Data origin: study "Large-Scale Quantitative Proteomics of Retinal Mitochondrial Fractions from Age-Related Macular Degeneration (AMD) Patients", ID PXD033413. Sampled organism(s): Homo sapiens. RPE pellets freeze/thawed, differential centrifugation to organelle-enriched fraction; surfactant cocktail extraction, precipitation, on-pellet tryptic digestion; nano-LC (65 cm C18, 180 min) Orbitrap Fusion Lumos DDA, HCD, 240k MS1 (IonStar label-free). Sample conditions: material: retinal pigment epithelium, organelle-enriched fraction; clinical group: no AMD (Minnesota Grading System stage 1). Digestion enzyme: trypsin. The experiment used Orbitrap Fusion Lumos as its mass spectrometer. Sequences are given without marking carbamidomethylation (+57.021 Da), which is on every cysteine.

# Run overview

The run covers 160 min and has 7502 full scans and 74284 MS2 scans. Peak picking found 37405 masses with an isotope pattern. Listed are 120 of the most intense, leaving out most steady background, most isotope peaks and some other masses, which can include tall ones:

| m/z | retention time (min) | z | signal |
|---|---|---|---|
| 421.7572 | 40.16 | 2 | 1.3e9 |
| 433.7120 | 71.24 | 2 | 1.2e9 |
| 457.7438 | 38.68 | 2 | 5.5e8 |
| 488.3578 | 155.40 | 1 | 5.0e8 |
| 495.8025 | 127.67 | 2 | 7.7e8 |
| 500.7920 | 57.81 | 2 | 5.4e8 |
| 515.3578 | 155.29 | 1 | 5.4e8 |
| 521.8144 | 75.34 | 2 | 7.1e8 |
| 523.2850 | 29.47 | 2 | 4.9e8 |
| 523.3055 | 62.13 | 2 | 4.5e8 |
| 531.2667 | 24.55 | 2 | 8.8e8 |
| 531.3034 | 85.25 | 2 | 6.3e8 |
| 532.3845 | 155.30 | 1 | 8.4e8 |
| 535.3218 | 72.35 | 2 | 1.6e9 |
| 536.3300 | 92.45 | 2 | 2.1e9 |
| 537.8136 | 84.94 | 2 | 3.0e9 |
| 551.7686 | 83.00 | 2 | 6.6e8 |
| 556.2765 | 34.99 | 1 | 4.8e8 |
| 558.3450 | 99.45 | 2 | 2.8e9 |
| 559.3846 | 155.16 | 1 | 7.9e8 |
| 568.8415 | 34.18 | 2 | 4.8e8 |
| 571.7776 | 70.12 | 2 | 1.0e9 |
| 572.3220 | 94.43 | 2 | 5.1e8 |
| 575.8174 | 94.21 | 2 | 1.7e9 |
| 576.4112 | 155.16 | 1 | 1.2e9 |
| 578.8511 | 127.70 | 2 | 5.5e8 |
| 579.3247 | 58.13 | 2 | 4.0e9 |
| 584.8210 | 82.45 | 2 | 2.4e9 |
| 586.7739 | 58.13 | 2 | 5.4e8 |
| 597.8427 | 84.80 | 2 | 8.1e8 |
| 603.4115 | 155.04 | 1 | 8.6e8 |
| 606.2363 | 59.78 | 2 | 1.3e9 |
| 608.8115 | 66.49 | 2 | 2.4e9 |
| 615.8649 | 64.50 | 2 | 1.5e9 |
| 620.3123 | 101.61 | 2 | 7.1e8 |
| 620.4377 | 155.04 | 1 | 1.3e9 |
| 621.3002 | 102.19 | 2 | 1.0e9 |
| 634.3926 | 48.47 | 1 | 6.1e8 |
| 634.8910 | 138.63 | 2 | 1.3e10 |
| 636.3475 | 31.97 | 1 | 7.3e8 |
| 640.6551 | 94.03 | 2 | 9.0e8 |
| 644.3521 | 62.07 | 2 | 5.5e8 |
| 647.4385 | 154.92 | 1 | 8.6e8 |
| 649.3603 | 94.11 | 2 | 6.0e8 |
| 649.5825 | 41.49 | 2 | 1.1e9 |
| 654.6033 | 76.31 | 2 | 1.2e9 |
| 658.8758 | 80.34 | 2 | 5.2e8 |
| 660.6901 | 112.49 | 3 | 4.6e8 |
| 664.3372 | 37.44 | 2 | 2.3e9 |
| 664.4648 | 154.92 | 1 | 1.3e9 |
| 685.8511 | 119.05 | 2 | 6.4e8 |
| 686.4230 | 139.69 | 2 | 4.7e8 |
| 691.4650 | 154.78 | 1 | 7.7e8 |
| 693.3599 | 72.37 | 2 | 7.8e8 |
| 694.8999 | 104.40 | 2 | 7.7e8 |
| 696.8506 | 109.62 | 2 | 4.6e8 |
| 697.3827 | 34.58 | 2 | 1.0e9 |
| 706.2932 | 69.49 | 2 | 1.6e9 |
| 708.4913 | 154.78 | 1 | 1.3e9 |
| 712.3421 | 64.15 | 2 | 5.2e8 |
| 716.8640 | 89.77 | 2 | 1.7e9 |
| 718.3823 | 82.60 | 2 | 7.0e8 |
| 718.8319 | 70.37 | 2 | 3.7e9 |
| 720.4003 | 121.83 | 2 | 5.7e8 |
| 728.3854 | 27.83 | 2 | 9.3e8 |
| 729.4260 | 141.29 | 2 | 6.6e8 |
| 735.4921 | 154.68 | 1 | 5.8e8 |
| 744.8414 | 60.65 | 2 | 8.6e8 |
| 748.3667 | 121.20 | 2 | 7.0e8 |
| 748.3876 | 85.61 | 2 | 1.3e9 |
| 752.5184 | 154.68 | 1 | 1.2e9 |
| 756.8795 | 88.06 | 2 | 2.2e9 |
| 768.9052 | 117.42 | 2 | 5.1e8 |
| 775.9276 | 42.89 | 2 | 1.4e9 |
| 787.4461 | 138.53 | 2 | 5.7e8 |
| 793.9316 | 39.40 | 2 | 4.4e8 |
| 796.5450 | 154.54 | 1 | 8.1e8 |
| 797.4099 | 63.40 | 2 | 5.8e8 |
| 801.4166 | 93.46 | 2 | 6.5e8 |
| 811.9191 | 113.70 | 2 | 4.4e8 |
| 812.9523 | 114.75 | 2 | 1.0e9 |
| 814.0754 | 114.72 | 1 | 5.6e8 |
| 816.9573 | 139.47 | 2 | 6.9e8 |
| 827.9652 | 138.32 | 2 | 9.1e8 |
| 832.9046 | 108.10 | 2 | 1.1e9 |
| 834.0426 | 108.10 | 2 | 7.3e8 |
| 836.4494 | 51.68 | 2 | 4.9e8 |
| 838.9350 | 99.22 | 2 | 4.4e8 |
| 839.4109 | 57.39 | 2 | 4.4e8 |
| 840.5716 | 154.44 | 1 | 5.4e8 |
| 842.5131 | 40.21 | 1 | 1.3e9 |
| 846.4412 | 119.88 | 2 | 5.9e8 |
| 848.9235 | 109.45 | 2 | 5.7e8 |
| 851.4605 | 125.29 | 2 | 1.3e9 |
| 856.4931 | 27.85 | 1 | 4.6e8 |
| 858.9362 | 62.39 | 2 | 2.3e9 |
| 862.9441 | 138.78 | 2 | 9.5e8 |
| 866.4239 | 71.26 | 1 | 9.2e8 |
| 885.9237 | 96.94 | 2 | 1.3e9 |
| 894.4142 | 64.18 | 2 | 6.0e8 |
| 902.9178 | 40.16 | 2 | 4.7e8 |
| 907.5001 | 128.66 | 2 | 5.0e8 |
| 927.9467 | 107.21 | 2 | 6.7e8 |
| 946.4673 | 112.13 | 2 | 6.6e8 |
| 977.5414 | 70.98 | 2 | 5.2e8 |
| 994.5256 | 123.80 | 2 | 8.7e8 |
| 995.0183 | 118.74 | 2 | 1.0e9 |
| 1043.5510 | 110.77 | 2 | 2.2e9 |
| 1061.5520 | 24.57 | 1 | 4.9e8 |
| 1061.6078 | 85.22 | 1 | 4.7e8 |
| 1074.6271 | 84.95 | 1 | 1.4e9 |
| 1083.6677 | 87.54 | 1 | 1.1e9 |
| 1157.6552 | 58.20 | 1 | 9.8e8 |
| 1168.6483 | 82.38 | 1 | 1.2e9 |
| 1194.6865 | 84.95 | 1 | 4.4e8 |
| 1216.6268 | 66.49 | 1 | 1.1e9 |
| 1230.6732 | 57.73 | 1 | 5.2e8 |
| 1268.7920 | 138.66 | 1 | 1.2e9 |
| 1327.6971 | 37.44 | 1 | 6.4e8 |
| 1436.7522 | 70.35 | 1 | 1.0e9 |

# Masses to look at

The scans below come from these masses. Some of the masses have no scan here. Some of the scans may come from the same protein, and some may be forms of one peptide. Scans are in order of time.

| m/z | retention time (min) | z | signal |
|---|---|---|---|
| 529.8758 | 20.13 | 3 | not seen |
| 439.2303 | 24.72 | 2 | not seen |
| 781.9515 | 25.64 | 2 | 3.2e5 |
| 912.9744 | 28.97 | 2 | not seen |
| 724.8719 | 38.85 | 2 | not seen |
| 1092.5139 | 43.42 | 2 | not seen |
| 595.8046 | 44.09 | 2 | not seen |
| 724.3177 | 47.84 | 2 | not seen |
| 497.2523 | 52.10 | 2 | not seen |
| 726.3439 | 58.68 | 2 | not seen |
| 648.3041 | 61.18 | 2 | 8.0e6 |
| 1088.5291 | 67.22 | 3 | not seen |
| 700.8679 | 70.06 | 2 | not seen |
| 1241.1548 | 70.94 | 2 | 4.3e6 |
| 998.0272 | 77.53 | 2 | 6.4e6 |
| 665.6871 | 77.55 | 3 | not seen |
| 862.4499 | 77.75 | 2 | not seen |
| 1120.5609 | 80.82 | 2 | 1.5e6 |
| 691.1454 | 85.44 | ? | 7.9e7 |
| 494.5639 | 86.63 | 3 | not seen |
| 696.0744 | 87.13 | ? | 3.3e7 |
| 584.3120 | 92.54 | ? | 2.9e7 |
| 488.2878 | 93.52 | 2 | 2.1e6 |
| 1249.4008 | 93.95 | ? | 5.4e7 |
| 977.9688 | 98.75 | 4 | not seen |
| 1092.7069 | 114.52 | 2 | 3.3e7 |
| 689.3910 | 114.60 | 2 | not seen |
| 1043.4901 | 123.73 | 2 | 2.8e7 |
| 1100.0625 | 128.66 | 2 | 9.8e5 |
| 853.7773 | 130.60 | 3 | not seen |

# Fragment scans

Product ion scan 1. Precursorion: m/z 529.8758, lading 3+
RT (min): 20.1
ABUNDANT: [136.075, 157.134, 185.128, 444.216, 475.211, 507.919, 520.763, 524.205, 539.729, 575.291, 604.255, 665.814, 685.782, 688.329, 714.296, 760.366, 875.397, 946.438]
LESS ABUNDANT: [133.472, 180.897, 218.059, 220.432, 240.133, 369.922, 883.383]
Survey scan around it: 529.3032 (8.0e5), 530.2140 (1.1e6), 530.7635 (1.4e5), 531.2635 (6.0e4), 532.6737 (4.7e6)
Marked peaks: immonium Y at 136.075, b(2) at 218.059, y(8)++ at 475.211, p-NH3+++ at 524.205, y(9)++ at 539.729, y(10)++ at 604.255, y(11)++ at 685.782, y(12)++ at 714.296
Peptide: CGYEEARGDQCDK [90%]

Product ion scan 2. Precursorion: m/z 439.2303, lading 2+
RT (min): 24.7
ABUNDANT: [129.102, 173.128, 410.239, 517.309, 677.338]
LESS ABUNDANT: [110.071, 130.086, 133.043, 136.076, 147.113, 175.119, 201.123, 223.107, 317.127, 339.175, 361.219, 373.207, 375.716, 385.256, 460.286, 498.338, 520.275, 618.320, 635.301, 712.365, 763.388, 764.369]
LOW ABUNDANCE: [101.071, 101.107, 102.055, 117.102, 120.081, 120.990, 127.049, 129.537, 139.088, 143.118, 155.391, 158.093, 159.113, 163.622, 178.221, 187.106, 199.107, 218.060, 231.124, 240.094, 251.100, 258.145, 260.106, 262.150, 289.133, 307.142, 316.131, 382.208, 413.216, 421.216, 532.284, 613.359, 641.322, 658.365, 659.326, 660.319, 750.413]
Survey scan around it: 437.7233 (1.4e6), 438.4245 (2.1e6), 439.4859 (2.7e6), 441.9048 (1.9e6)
Marked peaks: immonium C(cam) at 133.043, y(1)-NH3 at 158.093, internal-VS-CO at 159.113, a(2) at 173.128, y(1) at 175.119, internal-VS at 187.106, b(2) at 201.123, internal-CG at 218.060, internal-VC at 260.106, y(2) at 262.150, internal-VCG at 317.127, y(6)++ at 339.175, y(3) at 361.219, y(4) at 460.286, y(5) at 517.309, y(6)-H2O at 659.326, y(6)-NH3 at 660.319, y(6) at 677.338
Peptide: TVCGVVSR [99%]

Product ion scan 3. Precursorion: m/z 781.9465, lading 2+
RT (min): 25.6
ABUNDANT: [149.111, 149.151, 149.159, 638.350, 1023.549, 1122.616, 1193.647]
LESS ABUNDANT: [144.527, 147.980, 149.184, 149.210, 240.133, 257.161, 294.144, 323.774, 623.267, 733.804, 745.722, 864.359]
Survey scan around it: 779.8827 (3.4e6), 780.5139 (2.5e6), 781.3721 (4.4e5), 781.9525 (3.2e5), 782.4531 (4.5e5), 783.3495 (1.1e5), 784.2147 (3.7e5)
Marked peaks: b(2)-NH3 at 240.133, b(2) at 257.161, y(6) at 638.350, y(10) at 1023.549, y(11) at 1122.616, y(12) at 1193.647
Peptide: KQLAVAEGKPPEAPK [90%]

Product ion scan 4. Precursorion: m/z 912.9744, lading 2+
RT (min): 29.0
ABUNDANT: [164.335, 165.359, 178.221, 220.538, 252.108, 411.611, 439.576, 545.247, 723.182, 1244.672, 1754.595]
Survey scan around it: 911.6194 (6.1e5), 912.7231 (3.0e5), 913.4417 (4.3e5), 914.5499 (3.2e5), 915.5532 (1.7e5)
Marked peaks: b(2) at 252.108, y(10) at 1244.672
Peptide: HNSELETQKEQIQLK [60%]

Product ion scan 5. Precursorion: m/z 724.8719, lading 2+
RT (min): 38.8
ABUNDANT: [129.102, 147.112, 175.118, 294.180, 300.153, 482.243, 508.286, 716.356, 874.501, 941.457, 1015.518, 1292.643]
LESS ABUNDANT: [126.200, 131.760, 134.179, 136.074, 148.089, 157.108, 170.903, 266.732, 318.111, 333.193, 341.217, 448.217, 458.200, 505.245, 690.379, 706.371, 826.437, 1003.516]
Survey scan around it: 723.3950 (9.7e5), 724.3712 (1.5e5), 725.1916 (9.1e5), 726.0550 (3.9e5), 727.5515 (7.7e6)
Marked peaks: immonium Y at 136.074, y(1)-H2O at 157.108, y(1) at 175.118, internal-ALD at 300.153, b(4) at 505.245, y(4) at 508.286, p-NH3++ at 716.356, b(7) at 826.437, b(8) at 941.457, y(9) at 1015.518, y(11) at 1292.643
Peptide: RNYAHALDGLYR [99%]

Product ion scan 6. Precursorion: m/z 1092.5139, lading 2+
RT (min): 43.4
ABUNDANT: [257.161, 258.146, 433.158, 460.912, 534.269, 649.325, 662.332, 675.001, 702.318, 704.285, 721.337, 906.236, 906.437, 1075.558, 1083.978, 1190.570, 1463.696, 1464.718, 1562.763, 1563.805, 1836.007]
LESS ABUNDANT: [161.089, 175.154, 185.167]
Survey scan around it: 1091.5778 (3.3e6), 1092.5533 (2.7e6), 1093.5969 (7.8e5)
Marked peaks: y(2)-H2O at 257.161, y(2)-NH3 at 258.146, y(4) at 534.269, y(5) at 662.332, b(6) at 721.337, y(9) at 1075.558, y(12) at 1463.696, y(13) at 1562.763
Peptide: KCMTTVSWDGDKLQCVQK [90%]

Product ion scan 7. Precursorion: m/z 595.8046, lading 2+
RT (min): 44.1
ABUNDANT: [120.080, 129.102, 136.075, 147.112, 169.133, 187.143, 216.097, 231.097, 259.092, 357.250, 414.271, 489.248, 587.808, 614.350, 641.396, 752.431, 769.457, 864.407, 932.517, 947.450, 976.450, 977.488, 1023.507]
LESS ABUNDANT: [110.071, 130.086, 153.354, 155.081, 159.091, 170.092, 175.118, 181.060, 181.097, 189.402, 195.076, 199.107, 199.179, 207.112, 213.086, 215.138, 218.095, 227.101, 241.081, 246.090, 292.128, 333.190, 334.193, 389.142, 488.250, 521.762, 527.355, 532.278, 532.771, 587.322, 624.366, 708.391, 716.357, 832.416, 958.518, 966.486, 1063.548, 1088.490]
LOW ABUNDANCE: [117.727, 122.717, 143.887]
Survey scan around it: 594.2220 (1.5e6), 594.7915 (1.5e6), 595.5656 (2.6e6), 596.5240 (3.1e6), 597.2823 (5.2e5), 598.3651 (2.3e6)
Marked peaks: y(1)-H2O at 129.102, y(1)-NH3 at 130.086, immonium Y at 136.075, y(1) at 147.112, a(2) at 231.097, b(2)-H2O at 241.081, b(2) at 259.092, y(3) at 357.250, y(4) at 414.271, y(5) at 527.355, y(6)-NH3 at 624.366, y(6) at 641.396, y(7)-NH3 at 752.431, y(7) at 769.457, y(8) at 932.517
Peptide: EEYQNLGPIK [99%]

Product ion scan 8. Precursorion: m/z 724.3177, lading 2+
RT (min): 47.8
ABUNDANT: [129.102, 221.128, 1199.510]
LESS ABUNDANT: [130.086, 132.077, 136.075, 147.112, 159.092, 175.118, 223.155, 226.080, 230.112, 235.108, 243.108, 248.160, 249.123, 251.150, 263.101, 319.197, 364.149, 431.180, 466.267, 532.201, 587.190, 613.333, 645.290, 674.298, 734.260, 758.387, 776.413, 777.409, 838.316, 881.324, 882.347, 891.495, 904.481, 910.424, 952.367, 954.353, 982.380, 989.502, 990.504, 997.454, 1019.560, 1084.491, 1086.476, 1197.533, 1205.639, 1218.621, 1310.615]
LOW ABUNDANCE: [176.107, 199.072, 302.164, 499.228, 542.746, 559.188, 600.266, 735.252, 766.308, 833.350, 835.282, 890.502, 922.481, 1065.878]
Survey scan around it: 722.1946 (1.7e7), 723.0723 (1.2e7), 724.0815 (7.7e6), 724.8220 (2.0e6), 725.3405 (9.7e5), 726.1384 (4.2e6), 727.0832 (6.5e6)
Marked peaks: y(1)-H2O at 129.102, y(1)-NH3 at 130.086, y(1) at 147.112, a(2) at 221.128, internal-FD-CO at 235.108, y(2) at 248.160, b(2) at 249.123, internal-FD at 263.101, y(3) at 319.197, b(3) at 364.149, y(4) at 466.267, y(8)++ at 499.228, y(9)++ at 542.746, y(10)++ at 600.266, y(5) at 613.333, y(7) at 910.424, b(8) at 982.380, y(8) at 997.454, y(9) at 1084.491, y(10) at 1199.510
Peptide: TFDSSCHFFATK [99%]

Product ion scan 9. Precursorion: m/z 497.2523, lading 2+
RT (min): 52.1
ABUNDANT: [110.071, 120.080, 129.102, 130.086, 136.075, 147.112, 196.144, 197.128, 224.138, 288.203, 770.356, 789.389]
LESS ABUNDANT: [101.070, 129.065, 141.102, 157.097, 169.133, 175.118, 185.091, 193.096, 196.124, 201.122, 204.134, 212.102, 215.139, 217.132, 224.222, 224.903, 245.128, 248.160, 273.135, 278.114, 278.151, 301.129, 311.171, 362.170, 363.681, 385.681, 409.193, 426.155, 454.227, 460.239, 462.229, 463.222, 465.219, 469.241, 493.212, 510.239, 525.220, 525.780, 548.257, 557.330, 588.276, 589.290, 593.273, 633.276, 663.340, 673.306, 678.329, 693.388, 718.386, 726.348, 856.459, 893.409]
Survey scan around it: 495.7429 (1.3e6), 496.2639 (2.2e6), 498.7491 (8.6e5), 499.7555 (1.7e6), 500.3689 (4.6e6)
Marked peaks: none
Peptide: no confident match

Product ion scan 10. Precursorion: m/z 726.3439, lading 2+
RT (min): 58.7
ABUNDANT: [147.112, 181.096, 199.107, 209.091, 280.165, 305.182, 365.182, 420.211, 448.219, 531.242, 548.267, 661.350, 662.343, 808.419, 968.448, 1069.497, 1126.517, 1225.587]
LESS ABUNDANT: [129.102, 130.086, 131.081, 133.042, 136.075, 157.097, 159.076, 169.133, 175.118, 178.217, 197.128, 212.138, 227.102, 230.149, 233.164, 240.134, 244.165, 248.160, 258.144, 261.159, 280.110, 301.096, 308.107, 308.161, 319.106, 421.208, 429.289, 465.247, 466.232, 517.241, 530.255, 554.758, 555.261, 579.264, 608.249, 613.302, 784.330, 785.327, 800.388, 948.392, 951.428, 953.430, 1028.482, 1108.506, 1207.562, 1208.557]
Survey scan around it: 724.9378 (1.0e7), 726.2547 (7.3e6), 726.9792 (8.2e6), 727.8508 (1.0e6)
Marked peaks: y(1)-H2O at 129.102, y(1)-NH3 at 130.086, internal-GT-CO at 131.081, immonium C(cam) at 133.042, y(1) at 147.112, internal-VG at 157.097, internal-GT at 159.076, internal-PV-CO at 169.133, internal-PV at 197.128, a(2) at 199.107, b(2)-H2O at 209.091, b(2) at 227.102, y(2)-H2O at 230.149, internal-FL-CO at 233.164, internal-VGT-H2O at 240.134, y(2) at 248.160, internal-VGT at 258.144, internal-FL at 261.159, internal-CF-CO at 280.110, internal-GTC-H2O at 301.096, y(3) at 305.182, internal-CF at 308.107, b(3)-H2O at 308.161, internal-GTC at 319.106, b(4)-H2O at 365.182, y(4) at 420.211, b(5)-H2O at 466.232, y(5)-H2O at 530.255, y(5)-NH3 at 531.242, y(5) at 548.267, y(10)-H2O++ at 554.758, y(10)-H2O++ isotope at 555.261, y(11)++ at 613.302, y(6) at 661.350, y(7) at 808.419, y(8)-NH3 at 951.428, y(8) at 968.448, y(9) at 1069.497, y(10)-H2O at 1108.506, y(10) at 1126.517, y(11)-NH3 at 1208.557, y(11) at 1225.587
Peptide: EPVGTCFLQDGTK [99%]

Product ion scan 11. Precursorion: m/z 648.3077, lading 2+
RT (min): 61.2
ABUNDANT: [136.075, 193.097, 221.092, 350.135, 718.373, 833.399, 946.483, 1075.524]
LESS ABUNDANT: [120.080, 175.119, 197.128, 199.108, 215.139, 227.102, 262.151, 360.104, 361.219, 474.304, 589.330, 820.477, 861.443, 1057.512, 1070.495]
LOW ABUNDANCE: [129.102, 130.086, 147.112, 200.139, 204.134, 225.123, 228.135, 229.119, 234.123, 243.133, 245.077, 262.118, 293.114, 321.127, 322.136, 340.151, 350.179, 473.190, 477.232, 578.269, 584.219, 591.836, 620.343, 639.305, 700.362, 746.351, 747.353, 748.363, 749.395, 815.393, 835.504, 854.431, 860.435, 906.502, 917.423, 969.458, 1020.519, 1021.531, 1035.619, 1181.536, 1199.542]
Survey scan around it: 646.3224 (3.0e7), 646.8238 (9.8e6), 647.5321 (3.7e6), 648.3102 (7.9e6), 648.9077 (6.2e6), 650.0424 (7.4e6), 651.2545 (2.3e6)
Marked peaks: immonium Y at 136.075, y(1) at 175.119, a(2) at 193.097, internal-EI-CO at 215.139, b(2) at 221.092, internal-EI-H2O at 225.123, internal-ID at 229.119, internal-EI at 243.133, internal-DE at 245.077, y(2) at 262.151, internal-YE at 293.114, a(3) at 322.136, b(3) at 350.135, internal-DED at 360.104, y(3) at 361.219, internal-IDED at 473.190, y(4) at 474.304, y(5) at 589.330, p-H2O++ at 639.305, y(6)-H2O at 700.362, y(6) at 718.373, y(7)-H2O at 815.393, y(7) at 833.399, y(8) at 946.483, y(9)-H2O at 1057.512, y(9) at 1075.524
Peptide: GYEIDEDIVSR [99%]

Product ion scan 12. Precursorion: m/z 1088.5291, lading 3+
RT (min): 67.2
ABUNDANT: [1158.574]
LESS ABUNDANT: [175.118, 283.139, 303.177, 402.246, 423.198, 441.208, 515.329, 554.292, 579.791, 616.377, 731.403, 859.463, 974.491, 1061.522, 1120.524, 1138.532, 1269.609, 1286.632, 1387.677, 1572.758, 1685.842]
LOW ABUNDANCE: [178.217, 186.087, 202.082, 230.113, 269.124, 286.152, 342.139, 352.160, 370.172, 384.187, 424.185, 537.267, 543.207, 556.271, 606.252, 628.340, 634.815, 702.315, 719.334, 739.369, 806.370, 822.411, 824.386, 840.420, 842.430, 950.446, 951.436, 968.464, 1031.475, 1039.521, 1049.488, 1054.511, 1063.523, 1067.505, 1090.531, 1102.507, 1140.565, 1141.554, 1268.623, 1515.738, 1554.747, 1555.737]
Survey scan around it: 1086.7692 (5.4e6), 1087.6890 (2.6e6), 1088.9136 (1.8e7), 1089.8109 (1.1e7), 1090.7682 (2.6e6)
Marked peaks: y(1) at 175.118, internal-AN at 186.087, internal-SN at 202.082, internal-QT at 230.113, internal-PAN at 283.139, y(2)-NH3 at 286.152, y(2) at 303.177, internal-PANS at 370.172, b(4)-H2O at 384.187, y(3) at 402.246, internal-PANSA at 441.208, y(4) at 515.329, internal-PSDQD at 543.207, internal-PANSAL at 554.292, b(6)-H2O at 556.271, y(10)++ at 579.791, y(5) at 616.377, y(11)-H2O++ at 634.815, b(7)-H2O at 719.334, y(6) at 731.403, b(8)-H2O at 806.370, y(7)-NH3 at 842.430, y(7) at 859.463, y(8) at 974.491, b(11)-H2O at 1049.488, y(20)-H2O++ at 1054.511, y(9) at 1061.522, y(20)++ at 1063.523, b(11) at 1067.505, y(21)-NH3++ at 1090.531, b(12)-H2O at 1120.524, b(12) at 1138.532, y(10)-H2O at 1140.565, y(10)-NH3 at 1141.554, y(10) at 1158.574, y(11)-H2O at 1268.623, y(11)-NH3 at 1269.609, y(11) at 1286.632, y(12) at 1387.677, y(13) at 1515.738, y(14)-H2O at 1554.747, y(14)-NH3 at 1555.737, y(14) at 1572.758, y(15) at 1685.842
Peptide: ISNSATYSGSVAPANSALGQTQPSDQDTLVQR [99%]

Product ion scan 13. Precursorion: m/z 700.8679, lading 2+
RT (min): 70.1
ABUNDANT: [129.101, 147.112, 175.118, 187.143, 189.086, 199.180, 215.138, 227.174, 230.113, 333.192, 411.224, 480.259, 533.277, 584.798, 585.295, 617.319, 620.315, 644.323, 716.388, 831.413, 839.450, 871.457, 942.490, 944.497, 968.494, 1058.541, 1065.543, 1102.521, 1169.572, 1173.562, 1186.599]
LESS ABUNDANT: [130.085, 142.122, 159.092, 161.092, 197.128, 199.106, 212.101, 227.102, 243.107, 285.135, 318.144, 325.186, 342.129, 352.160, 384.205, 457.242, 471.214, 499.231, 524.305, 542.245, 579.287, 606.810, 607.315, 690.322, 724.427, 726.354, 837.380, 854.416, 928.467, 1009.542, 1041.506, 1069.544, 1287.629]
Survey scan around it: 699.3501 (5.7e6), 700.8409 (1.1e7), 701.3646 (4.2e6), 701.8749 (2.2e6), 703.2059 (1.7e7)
Marked peaks: y(1)-H2O at 129.101, y(1)-NH3 at 130.085, y(1) at 147.112, immonium W at 159.092, a(2) at 187.143, b(2)-H2O at 197.128, b(2) at 215.138, b(3)-H2O at 325.186, y(2) at 333.192, internal-DVH at 352.160, internal-VHF at 384.205, b(4) at 457.242, internal-HFW at 471.214, y(3) at 480.259, internal-DVHF at 499.231, y(9)-H2O++ at 584.798, y(9)-NH3++ at 585.295, y(4) at 617.319, y(10)++ at 644.323, y(5) at 716.388, y(6) at 831.413, y(7) at 944.497, y(8)-NH3 at 1041.506, y(8) at 1058.541, y(9)-NH3 at 1169.572, y(9) at 1186.599
Peptide: ITQNLDVHFWK [99%]

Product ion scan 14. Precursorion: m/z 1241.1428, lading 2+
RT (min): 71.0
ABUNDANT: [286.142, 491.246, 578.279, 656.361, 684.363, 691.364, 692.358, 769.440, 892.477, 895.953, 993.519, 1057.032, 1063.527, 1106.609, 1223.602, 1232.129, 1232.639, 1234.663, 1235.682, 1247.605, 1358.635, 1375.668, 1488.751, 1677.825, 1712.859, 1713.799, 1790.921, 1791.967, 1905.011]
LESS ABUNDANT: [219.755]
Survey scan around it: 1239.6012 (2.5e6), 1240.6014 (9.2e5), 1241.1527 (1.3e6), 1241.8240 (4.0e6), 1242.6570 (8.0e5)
Marked peaks: y(4) at 491.246, y(5) at 578.279, b(6) at 656.361, y(6) at 691.364, b(7) at 769.440, b(16)++ at 895.953, b(9) at 993.519, b(10) at 1106.609, p-H2O++ at 1232.129, p-NH3++ at 1232.639, b(11) at 1234.663, y(11) at 1247.605, y(12)-NH3 at 1358.635, y(12) at 1375.668, y(13) at 1488.751, b(15) at 1677.825, y(15) at 1712.859, b(16) at 1790.921
Peptide: LKEGLDISHLQGQEELLSSQEK [90%]

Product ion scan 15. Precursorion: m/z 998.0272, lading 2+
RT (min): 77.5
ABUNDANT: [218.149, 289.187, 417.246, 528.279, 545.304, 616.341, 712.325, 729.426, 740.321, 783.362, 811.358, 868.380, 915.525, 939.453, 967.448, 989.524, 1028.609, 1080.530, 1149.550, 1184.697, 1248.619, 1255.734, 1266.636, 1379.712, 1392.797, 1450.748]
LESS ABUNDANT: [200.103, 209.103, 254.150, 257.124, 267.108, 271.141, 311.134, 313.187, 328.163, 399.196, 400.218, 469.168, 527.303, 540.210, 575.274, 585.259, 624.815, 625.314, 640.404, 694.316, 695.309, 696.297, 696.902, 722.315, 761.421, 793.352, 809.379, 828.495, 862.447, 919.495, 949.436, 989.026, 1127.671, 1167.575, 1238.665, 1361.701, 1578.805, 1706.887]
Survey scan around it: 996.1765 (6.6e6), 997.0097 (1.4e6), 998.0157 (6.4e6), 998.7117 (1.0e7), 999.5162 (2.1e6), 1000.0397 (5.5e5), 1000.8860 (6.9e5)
Marked peaks: internal-AQ at 200.103, internal-HA at 209.103, y(2) at 218.149, b(3)-H2O at 254.150, internal-QQ at 257.124, internal-EH at 267.108, internal-QAA at 271.141, y(3) at 289.187, internal-LAQ at 313.187, internal-AQQ at 328.163, internal-AQQA at 399.196, y(4)-NH3 at 400.218, y(4) at 417.246, internal-SDEH at 469.168, y(5)-NH3 at 528.279, y(5) at 545.304, b(12)-H2O++ at 575.274, y(6) at 616.341, b(13)-H2O++ at 624.815, b(13)-H2O++ isotope at 625.314, y(14)++ at 696.902, a(7) at 712.325, b(7)-H2O at 722.315, y(7) at 729.426, b(7) at 740.321, y(15)++ at 761.421, a(8) at 783.362, b(8)-H2O at 793.352, b(8) at 811.358, y(8) at 828.495, y(17)++ at 862.447, b(9) at 868.380, y(9) at 915.525, a(10) at 939.453, b(10)-H2O at 949.436, b(10) at 967.448, p-H2O++ at 989.026, p-NH3++ at 989.524, y(10) at 1028.609, b(11) at 1080.530, y(11) at 1127.671, b(12)-H2O at 1149.550, b(12) at 1167.575, y(12) at 1184.697, b(13)-H2O at 1248.619, y(13) at 1255.734, b(13) at 1266.636, b(14)-H2O at 1361.701, b(14) at 1379.712, y(14) at 1392.797, b(15) at 1450.748, b(16) at 1578.805, b(17) at 1706.887
Peptide: GTLSDEHAGVISVLAQQAAK [99%]

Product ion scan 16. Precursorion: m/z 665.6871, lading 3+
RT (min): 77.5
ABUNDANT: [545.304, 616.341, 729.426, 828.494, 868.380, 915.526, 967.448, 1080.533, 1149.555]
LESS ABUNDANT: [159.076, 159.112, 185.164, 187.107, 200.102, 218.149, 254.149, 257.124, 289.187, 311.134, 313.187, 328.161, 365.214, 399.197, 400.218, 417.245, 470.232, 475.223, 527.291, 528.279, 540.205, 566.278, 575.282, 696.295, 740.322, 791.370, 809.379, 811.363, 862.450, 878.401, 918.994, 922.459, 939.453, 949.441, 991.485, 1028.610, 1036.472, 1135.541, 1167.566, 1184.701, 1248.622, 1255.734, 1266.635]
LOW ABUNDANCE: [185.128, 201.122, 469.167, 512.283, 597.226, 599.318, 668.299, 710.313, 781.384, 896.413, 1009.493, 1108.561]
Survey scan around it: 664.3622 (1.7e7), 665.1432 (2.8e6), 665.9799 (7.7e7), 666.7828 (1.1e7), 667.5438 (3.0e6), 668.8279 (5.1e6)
Same neutral mass as scan 15, in a different charge state and at about the same time. Recurring here: that scan's y(6), y(7), y(8), y(9), y(10), y(12), y(13) and y(17)++.
Marked peaks: b(2) at 159.076, internal-SV-CO at 159.112, internal-LA at 185.128, internal-SV at 187.107, internal-AQ at 200.102, y(2)-NH3 at 201.122, y(2) at 218.149, b(3)-H2O at 254.149, internal-QQ at 257.124, y(3) at 289.187, internal-LAQ at 313.187, internal-AQQ at 328.161, y(7)++ at 365.214, internal-AQQA at 399.197, y(4)-NH3 at 400.218, y(4) at 417.245, internal-SDEH at 469.167, b(10)-H2O++ at 475.223, y(5)-NH3 at 528.279, y(5) at 545.304, b(12)-H2O++ at 575.282, y(6)-NH3 at 599.318, y(6) at 616.341, y(7) at 729.426, b(7) at 740.322, b(8) at 811.363, y(8) at 828.494, y(17)++ at 862.450, b(9) at 868.380, y(9) at 915.526, y(18)++ at 918.994, a(10) at 939.453, b(10)-H2O at 949.441, b(10) at 967.448, y(10) at 1028.610, b(11) at 1080.533, b(12)-H2O at 1149.555, b(12) at 1167.566, y(12) at 1184.701, b(13)-H2O at 1248.622, y(13) at 1255.734, b(13) at 1266.635
Peptide: GTLSDEHAGVISVLAQQAAK [99%]

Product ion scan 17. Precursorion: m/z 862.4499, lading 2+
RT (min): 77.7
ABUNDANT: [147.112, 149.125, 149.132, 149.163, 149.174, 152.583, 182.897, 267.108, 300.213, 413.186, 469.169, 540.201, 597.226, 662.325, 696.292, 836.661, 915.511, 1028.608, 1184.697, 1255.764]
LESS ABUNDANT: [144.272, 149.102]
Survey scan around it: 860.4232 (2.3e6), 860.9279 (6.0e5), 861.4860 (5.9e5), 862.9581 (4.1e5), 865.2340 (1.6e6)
Compared with scan 16, this peptide measures about 271.15 Da lighter. Recurring here: that scan's y(10) and y(12). Shifted by that mass: scan 16's b(7) to 469.169 (b(4) here), b(8) to 540.201 (b(5) here), b(9) to 597.226 (b(6) here), b(10) to 696.292 (b(7) here).
Marked peaks: y(1) at 147.112, internal-EH at 267.108, b(4) at 469.169, b(5) at 540.201, b(6) at 597.226, b(7) at 696.292, y(10) at 1028.608, y(12) at 1184.697
Peptide: SDEHAGVISVLAQQAAK [90%]

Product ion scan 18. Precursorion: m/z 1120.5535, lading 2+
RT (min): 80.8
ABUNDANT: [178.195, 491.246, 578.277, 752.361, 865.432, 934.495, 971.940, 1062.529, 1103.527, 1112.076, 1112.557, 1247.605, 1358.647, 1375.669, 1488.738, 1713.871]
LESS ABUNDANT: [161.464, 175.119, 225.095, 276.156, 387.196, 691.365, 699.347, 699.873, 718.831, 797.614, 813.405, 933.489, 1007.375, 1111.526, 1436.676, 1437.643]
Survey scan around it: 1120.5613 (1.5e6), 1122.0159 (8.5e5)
Relative to scan 14, the neutral mass is about 241.18 Da lighter. The peaks in common include scan 14's y(4), y(5), y(6), y(11), y(12) and y(13). Moved by the same mass: that scan's b(10) to 865.432 (b(8) here), b(15) to 1436.676 (b(13) here).
Marked peaks: y(2) at 276.156, y(4) at 491.246, y(5) at 578.277, y(6) at 691.365, b(13)++ at 718.831, b(7) at 752.361, y(14)++ at 813.405, b(8) at 865.432, y(8) at 933.489, y(9) at 1062.529, y(11) at 1247.605, y(12)-NH3 at 1358.647, y(12) at 1375.669, b(13) at 1436.676, y(13) at 1488.738
Peptide: EGLDISHLQGQEELLSSQEK [99%]

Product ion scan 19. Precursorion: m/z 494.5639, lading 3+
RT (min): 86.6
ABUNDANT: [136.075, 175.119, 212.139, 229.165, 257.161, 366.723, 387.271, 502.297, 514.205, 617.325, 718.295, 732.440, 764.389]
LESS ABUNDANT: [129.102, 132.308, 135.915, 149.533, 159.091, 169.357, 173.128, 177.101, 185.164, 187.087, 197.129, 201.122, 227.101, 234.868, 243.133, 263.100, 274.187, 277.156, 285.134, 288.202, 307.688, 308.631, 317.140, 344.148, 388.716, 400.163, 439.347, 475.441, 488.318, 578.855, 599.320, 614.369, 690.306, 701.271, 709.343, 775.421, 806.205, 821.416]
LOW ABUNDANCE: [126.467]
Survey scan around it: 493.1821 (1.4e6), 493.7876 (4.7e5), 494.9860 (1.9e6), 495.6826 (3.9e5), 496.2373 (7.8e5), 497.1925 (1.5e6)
Marked peaks: y(1) at 175.119, y(2)-NH3 at 257.161, internal-FD at 263.100, y(2) at 274.187, b(2) at 285.134, internal-DDL at 344.148, y(3) at 387.271, b(3) at 400.163, y(4) at 502.297, b(4) at 514.205, y(5)-H2O at 599.320, y(5) at 617.325, b(6)-NH3 at 701.271, b(6) at 718.295, y(6) at 764.389, y(7) at 821.416
Peptide: FHDNFGFDDLVR [99%]

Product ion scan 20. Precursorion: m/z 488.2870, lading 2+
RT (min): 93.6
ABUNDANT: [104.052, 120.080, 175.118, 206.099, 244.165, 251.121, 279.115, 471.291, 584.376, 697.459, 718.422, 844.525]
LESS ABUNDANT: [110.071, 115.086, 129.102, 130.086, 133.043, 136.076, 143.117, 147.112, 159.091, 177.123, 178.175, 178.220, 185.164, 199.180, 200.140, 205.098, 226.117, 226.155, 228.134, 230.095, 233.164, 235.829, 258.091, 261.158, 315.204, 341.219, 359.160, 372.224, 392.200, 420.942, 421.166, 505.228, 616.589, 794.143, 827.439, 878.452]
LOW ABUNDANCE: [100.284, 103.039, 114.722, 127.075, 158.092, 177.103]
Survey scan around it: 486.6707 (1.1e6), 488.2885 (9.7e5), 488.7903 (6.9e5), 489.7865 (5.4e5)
Marked peaks: immonium M at 104.052, immonium F at 120.080, y(1)-H2O at 129.102, y(1)-NH3 at 130.086, y(1) at 147.112, internal-GAP at 226.117, y(2)-H2O at 226.155, internal-VGA at 228.134, internal-FL-CO at 233.164, y(2) at 244.165, a(2) at 251.121, internal-FL at 261.158, b(2) at 279.115, y(3) at 315.204, internal-LVGA at 341.219, y(4) at 372.224, b(3) at 392.200, y(5) at 471.291, y(6) at 584.376, y(7) at 697.459, y(8) at 844.525
Peptide: MFLLVGAPK [99%]

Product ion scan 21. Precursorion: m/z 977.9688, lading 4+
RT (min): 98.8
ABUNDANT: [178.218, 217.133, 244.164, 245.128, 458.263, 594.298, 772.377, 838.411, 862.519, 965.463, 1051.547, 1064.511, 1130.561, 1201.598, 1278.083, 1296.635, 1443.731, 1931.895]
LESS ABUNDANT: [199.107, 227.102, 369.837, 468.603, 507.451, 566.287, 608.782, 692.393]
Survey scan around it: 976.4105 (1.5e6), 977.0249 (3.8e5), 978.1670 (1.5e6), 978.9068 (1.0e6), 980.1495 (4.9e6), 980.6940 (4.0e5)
Marked peaks: internal-PT at 199.107, internal-PF-CO at 217.133, internal-EP at 227.102, y(2) at 244.164, internal-PF at 245.128, b(4) at 458.263, b(11)-NH3++ at 566.287, y(7) at 772.377, y(17)++ at 965.463, b(10) at 1051.547, y(19)++ at 1064.511, y(10) at 1130.561, y(11) at 1201.598, y(13) at 1443.731
Peptide: KLESPPPSTNPFLEDEPTPEMEELATEKGDLDQPK [90%]

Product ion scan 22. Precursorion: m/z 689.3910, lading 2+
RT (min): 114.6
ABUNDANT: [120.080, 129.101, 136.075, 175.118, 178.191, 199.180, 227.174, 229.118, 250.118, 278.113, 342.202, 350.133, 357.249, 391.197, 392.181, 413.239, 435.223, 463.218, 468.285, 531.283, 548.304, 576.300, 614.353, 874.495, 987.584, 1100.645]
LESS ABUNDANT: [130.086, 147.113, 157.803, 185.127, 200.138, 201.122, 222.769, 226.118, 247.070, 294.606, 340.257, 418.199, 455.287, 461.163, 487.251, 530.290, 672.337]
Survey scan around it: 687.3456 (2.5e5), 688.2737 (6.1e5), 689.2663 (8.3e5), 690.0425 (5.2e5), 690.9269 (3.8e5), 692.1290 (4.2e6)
Marked peaks: immonium F at 120.080, y(1)-H2O at 129.101, y(1)-NH3 at 130.086, immonium Y at 136.075, y(1) at 147.113, a(2) at 250.118, b(2) at 278.113, y(3) at 357.249, b(3) at 391.197, y(4)-NH3 at 468.285, b(4)-NH3 at 487.251, y(5) at 614.353, y(7) at 874.495, y(8) at 987.584
Peptide: NYIIFIEQPLK [99%]

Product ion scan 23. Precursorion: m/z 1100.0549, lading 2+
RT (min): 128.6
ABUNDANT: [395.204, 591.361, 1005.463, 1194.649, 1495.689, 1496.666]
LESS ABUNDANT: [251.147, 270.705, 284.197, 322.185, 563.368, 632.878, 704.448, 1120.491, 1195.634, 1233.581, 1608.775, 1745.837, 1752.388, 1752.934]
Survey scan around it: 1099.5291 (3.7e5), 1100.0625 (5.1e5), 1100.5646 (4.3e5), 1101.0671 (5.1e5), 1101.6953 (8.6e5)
Marked peaks: b(3) at 284.197, internal-AHL at 322.185, y(3) at 395.204, a(6) at 563.368, b(6) at 591.361, b(7) at 704.448, y(9) at 1005.463, y(10) at 1120.491, b(11) at 1194.649, y(11) at 1233.581, y(13) at 1495.689, y(14) at 1608.775, y(15) at 1745.837
Peptide: LLGVAHLFDLDPETPAN(deam)GYR [90%]

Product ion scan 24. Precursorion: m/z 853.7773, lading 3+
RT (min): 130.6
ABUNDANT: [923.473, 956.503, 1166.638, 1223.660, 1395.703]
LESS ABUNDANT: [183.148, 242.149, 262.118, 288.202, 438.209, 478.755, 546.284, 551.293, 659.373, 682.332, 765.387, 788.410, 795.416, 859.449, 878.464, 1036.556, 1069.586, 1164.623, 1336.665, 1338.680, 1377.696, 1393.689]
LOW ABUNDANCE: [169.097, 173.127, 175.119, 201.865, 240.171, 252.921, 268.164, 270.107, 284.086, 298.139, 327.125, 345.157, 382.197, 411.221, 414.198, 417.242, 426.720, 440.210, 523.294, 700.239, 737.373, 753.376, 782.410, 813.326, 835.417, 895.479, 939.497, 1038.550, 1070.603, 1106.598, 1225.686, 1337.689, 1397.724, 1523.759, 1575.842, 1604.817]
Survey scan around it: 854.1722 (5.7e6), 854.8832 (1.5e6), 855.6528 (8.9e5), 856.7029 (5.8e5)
Marked peaks: internal-PA at 169.097, y(1) at 175.119, internal-LQ at 242.149, internal-GPL at 268.164, internal-DGP at 270.107, y(2) at 288.202, internal-PAE at 298.139, internal-LPAE at 411.221, internal-LQGD at 414.198, y(3) at 417.242, b(9)++ at 426.720, b(5) at 438.209, y(8)++ at 478.755, a(6) at 523.294, y(4) at 546.284, b(6) at 551.293, y(5) at 659.373, b(7) at 682.332, y(14)-H2O++ at 753.376, y(6) at 788.410, b(8) at 795.416, y(7) at 859.449, a(10) at 895.479, b(10) at 923.473, y(18)++ at 939.497, y(8) at 956.503, b(11) at 1036.556, y(9) at 1069.586, b(12) at 1164.623, y(10) at 1166.638, y(11) at 1223.660, b(14) at 1336.665, y(12) at 1338.680, y(13)-H2O at 1377.696, b(15) at 1393.689, y(13) at 1395.703, y(14) at 1523.759
Peptide: AATHGLMLGALQGDGPLPAELEELR [99%]

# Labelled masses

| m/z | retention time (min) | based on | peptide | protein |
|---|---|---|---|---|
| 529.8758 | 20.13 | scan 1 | CGYEEARGDQCDK | MARS1 |
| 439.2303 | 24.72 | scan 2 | TVCGVVSR | HK1 |
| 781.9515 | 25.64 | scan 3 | KQLAVAEGKPPEAPK | MARS1 |
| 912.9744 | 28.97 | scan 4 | HNSELETQKEQIQLK (uncertain) | MYO5C, if the peptide is right |
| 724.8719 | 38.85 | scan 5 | RNYAHALDGLYR | SLC25A10 |
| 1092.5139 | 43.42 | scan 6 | KCMTTVSWDGDKLQCVQK | RBP1 |
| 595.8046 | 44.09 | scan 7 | EEYQNLGPIK | SLC13A3 |
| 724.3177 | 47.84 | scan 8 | TFDSSCHFFATK | SPARC |
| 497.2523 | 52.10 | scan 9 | not assigned | - |
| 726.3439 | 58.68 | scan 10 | EPVGTCFLQDGTK | ITGAV |
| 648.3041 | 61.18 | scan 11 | GYEIDEDIVSR | TOR1A |
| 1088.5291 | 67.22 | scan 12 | ISNSATYSGSVAPANSALGQTQPSDQDTLVQR | PDLIM5 |
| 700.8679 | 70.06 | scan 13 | ITQNLDVHFWK | LIPE |
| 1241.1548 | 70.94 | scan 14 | LKEGLDISHLQGQEELLSSQEK | SLC12A2 |
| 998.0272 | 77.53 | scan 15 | GTLSDEHAGVISVLAQQAAK | LAMTOR5 |
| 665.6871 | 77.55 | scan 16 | GTLSDEHAGVISVLAQQAAK | LAMTOR5 |
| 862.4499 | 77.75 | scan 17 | SDEHAGVISVLAQQAAK | LAMTOR5 |
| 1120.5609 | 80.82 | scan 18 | EGLDISHLQGQEELLSSQEK | SLC12A2 |
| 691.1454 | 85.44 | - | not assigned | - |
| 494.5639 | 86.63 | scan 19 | FHDNFGFDDLVR | HAX1 |
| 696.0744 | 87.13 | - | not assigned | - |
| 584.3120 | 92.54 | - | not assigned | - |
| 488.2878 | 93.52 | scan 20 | MFLLVGAPK | ITGAV |
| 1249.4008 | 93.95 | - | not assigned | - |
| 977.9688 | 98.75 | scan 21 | KLESPPPSTNPFLEDEPTPEMEELATEKGDLDQPK | VPS53 |
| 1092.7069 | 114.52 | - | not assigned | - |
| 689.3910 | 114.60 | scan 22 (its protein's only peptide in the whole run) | NYIIFIEQPLK | BCO2 (rests on one peptide) |
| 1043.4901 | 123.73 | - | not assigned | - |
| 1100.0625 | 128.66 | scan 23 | LLGVAHLFDLDPETPAN(deam)GYR | LIPE |
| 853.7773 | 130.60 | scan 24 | AATHGLMLGALQGDGPLPAELEELR | RUSF1 |

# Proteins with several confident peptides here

- Scans 1 and 3: 2 peptides of Methionine--tRNA ligase, cytoplasmic (MARS1, P56192). These scans cover residues 408-420 and 881-895 of its 900 residues.
- Scans 10 and 20: 2 peptides of Integrin alpha-V (ITGAV, P06756). These scans cover residues 64-72 and 153-165 of its 1048 residues.
- Scans 13 and 23: 2 peptides of Hormone-sensitive lipase (LIPE, Q05469). These scans cover residues 355-374 and 530-540 of its 1076 residues.
- Scans 14 and 18: 2 peptides of Solute carrier family 12 member 2 (SLC12A2, P55011). These scans cover residues 922-943 of its 1212 residues.
- Scans 15, 16 and 17: 2 peptides of Ragulator complex protein LAMTOR5 (LAMTOR5, O43504). These scans cover residues 35-54 of its 91 residues.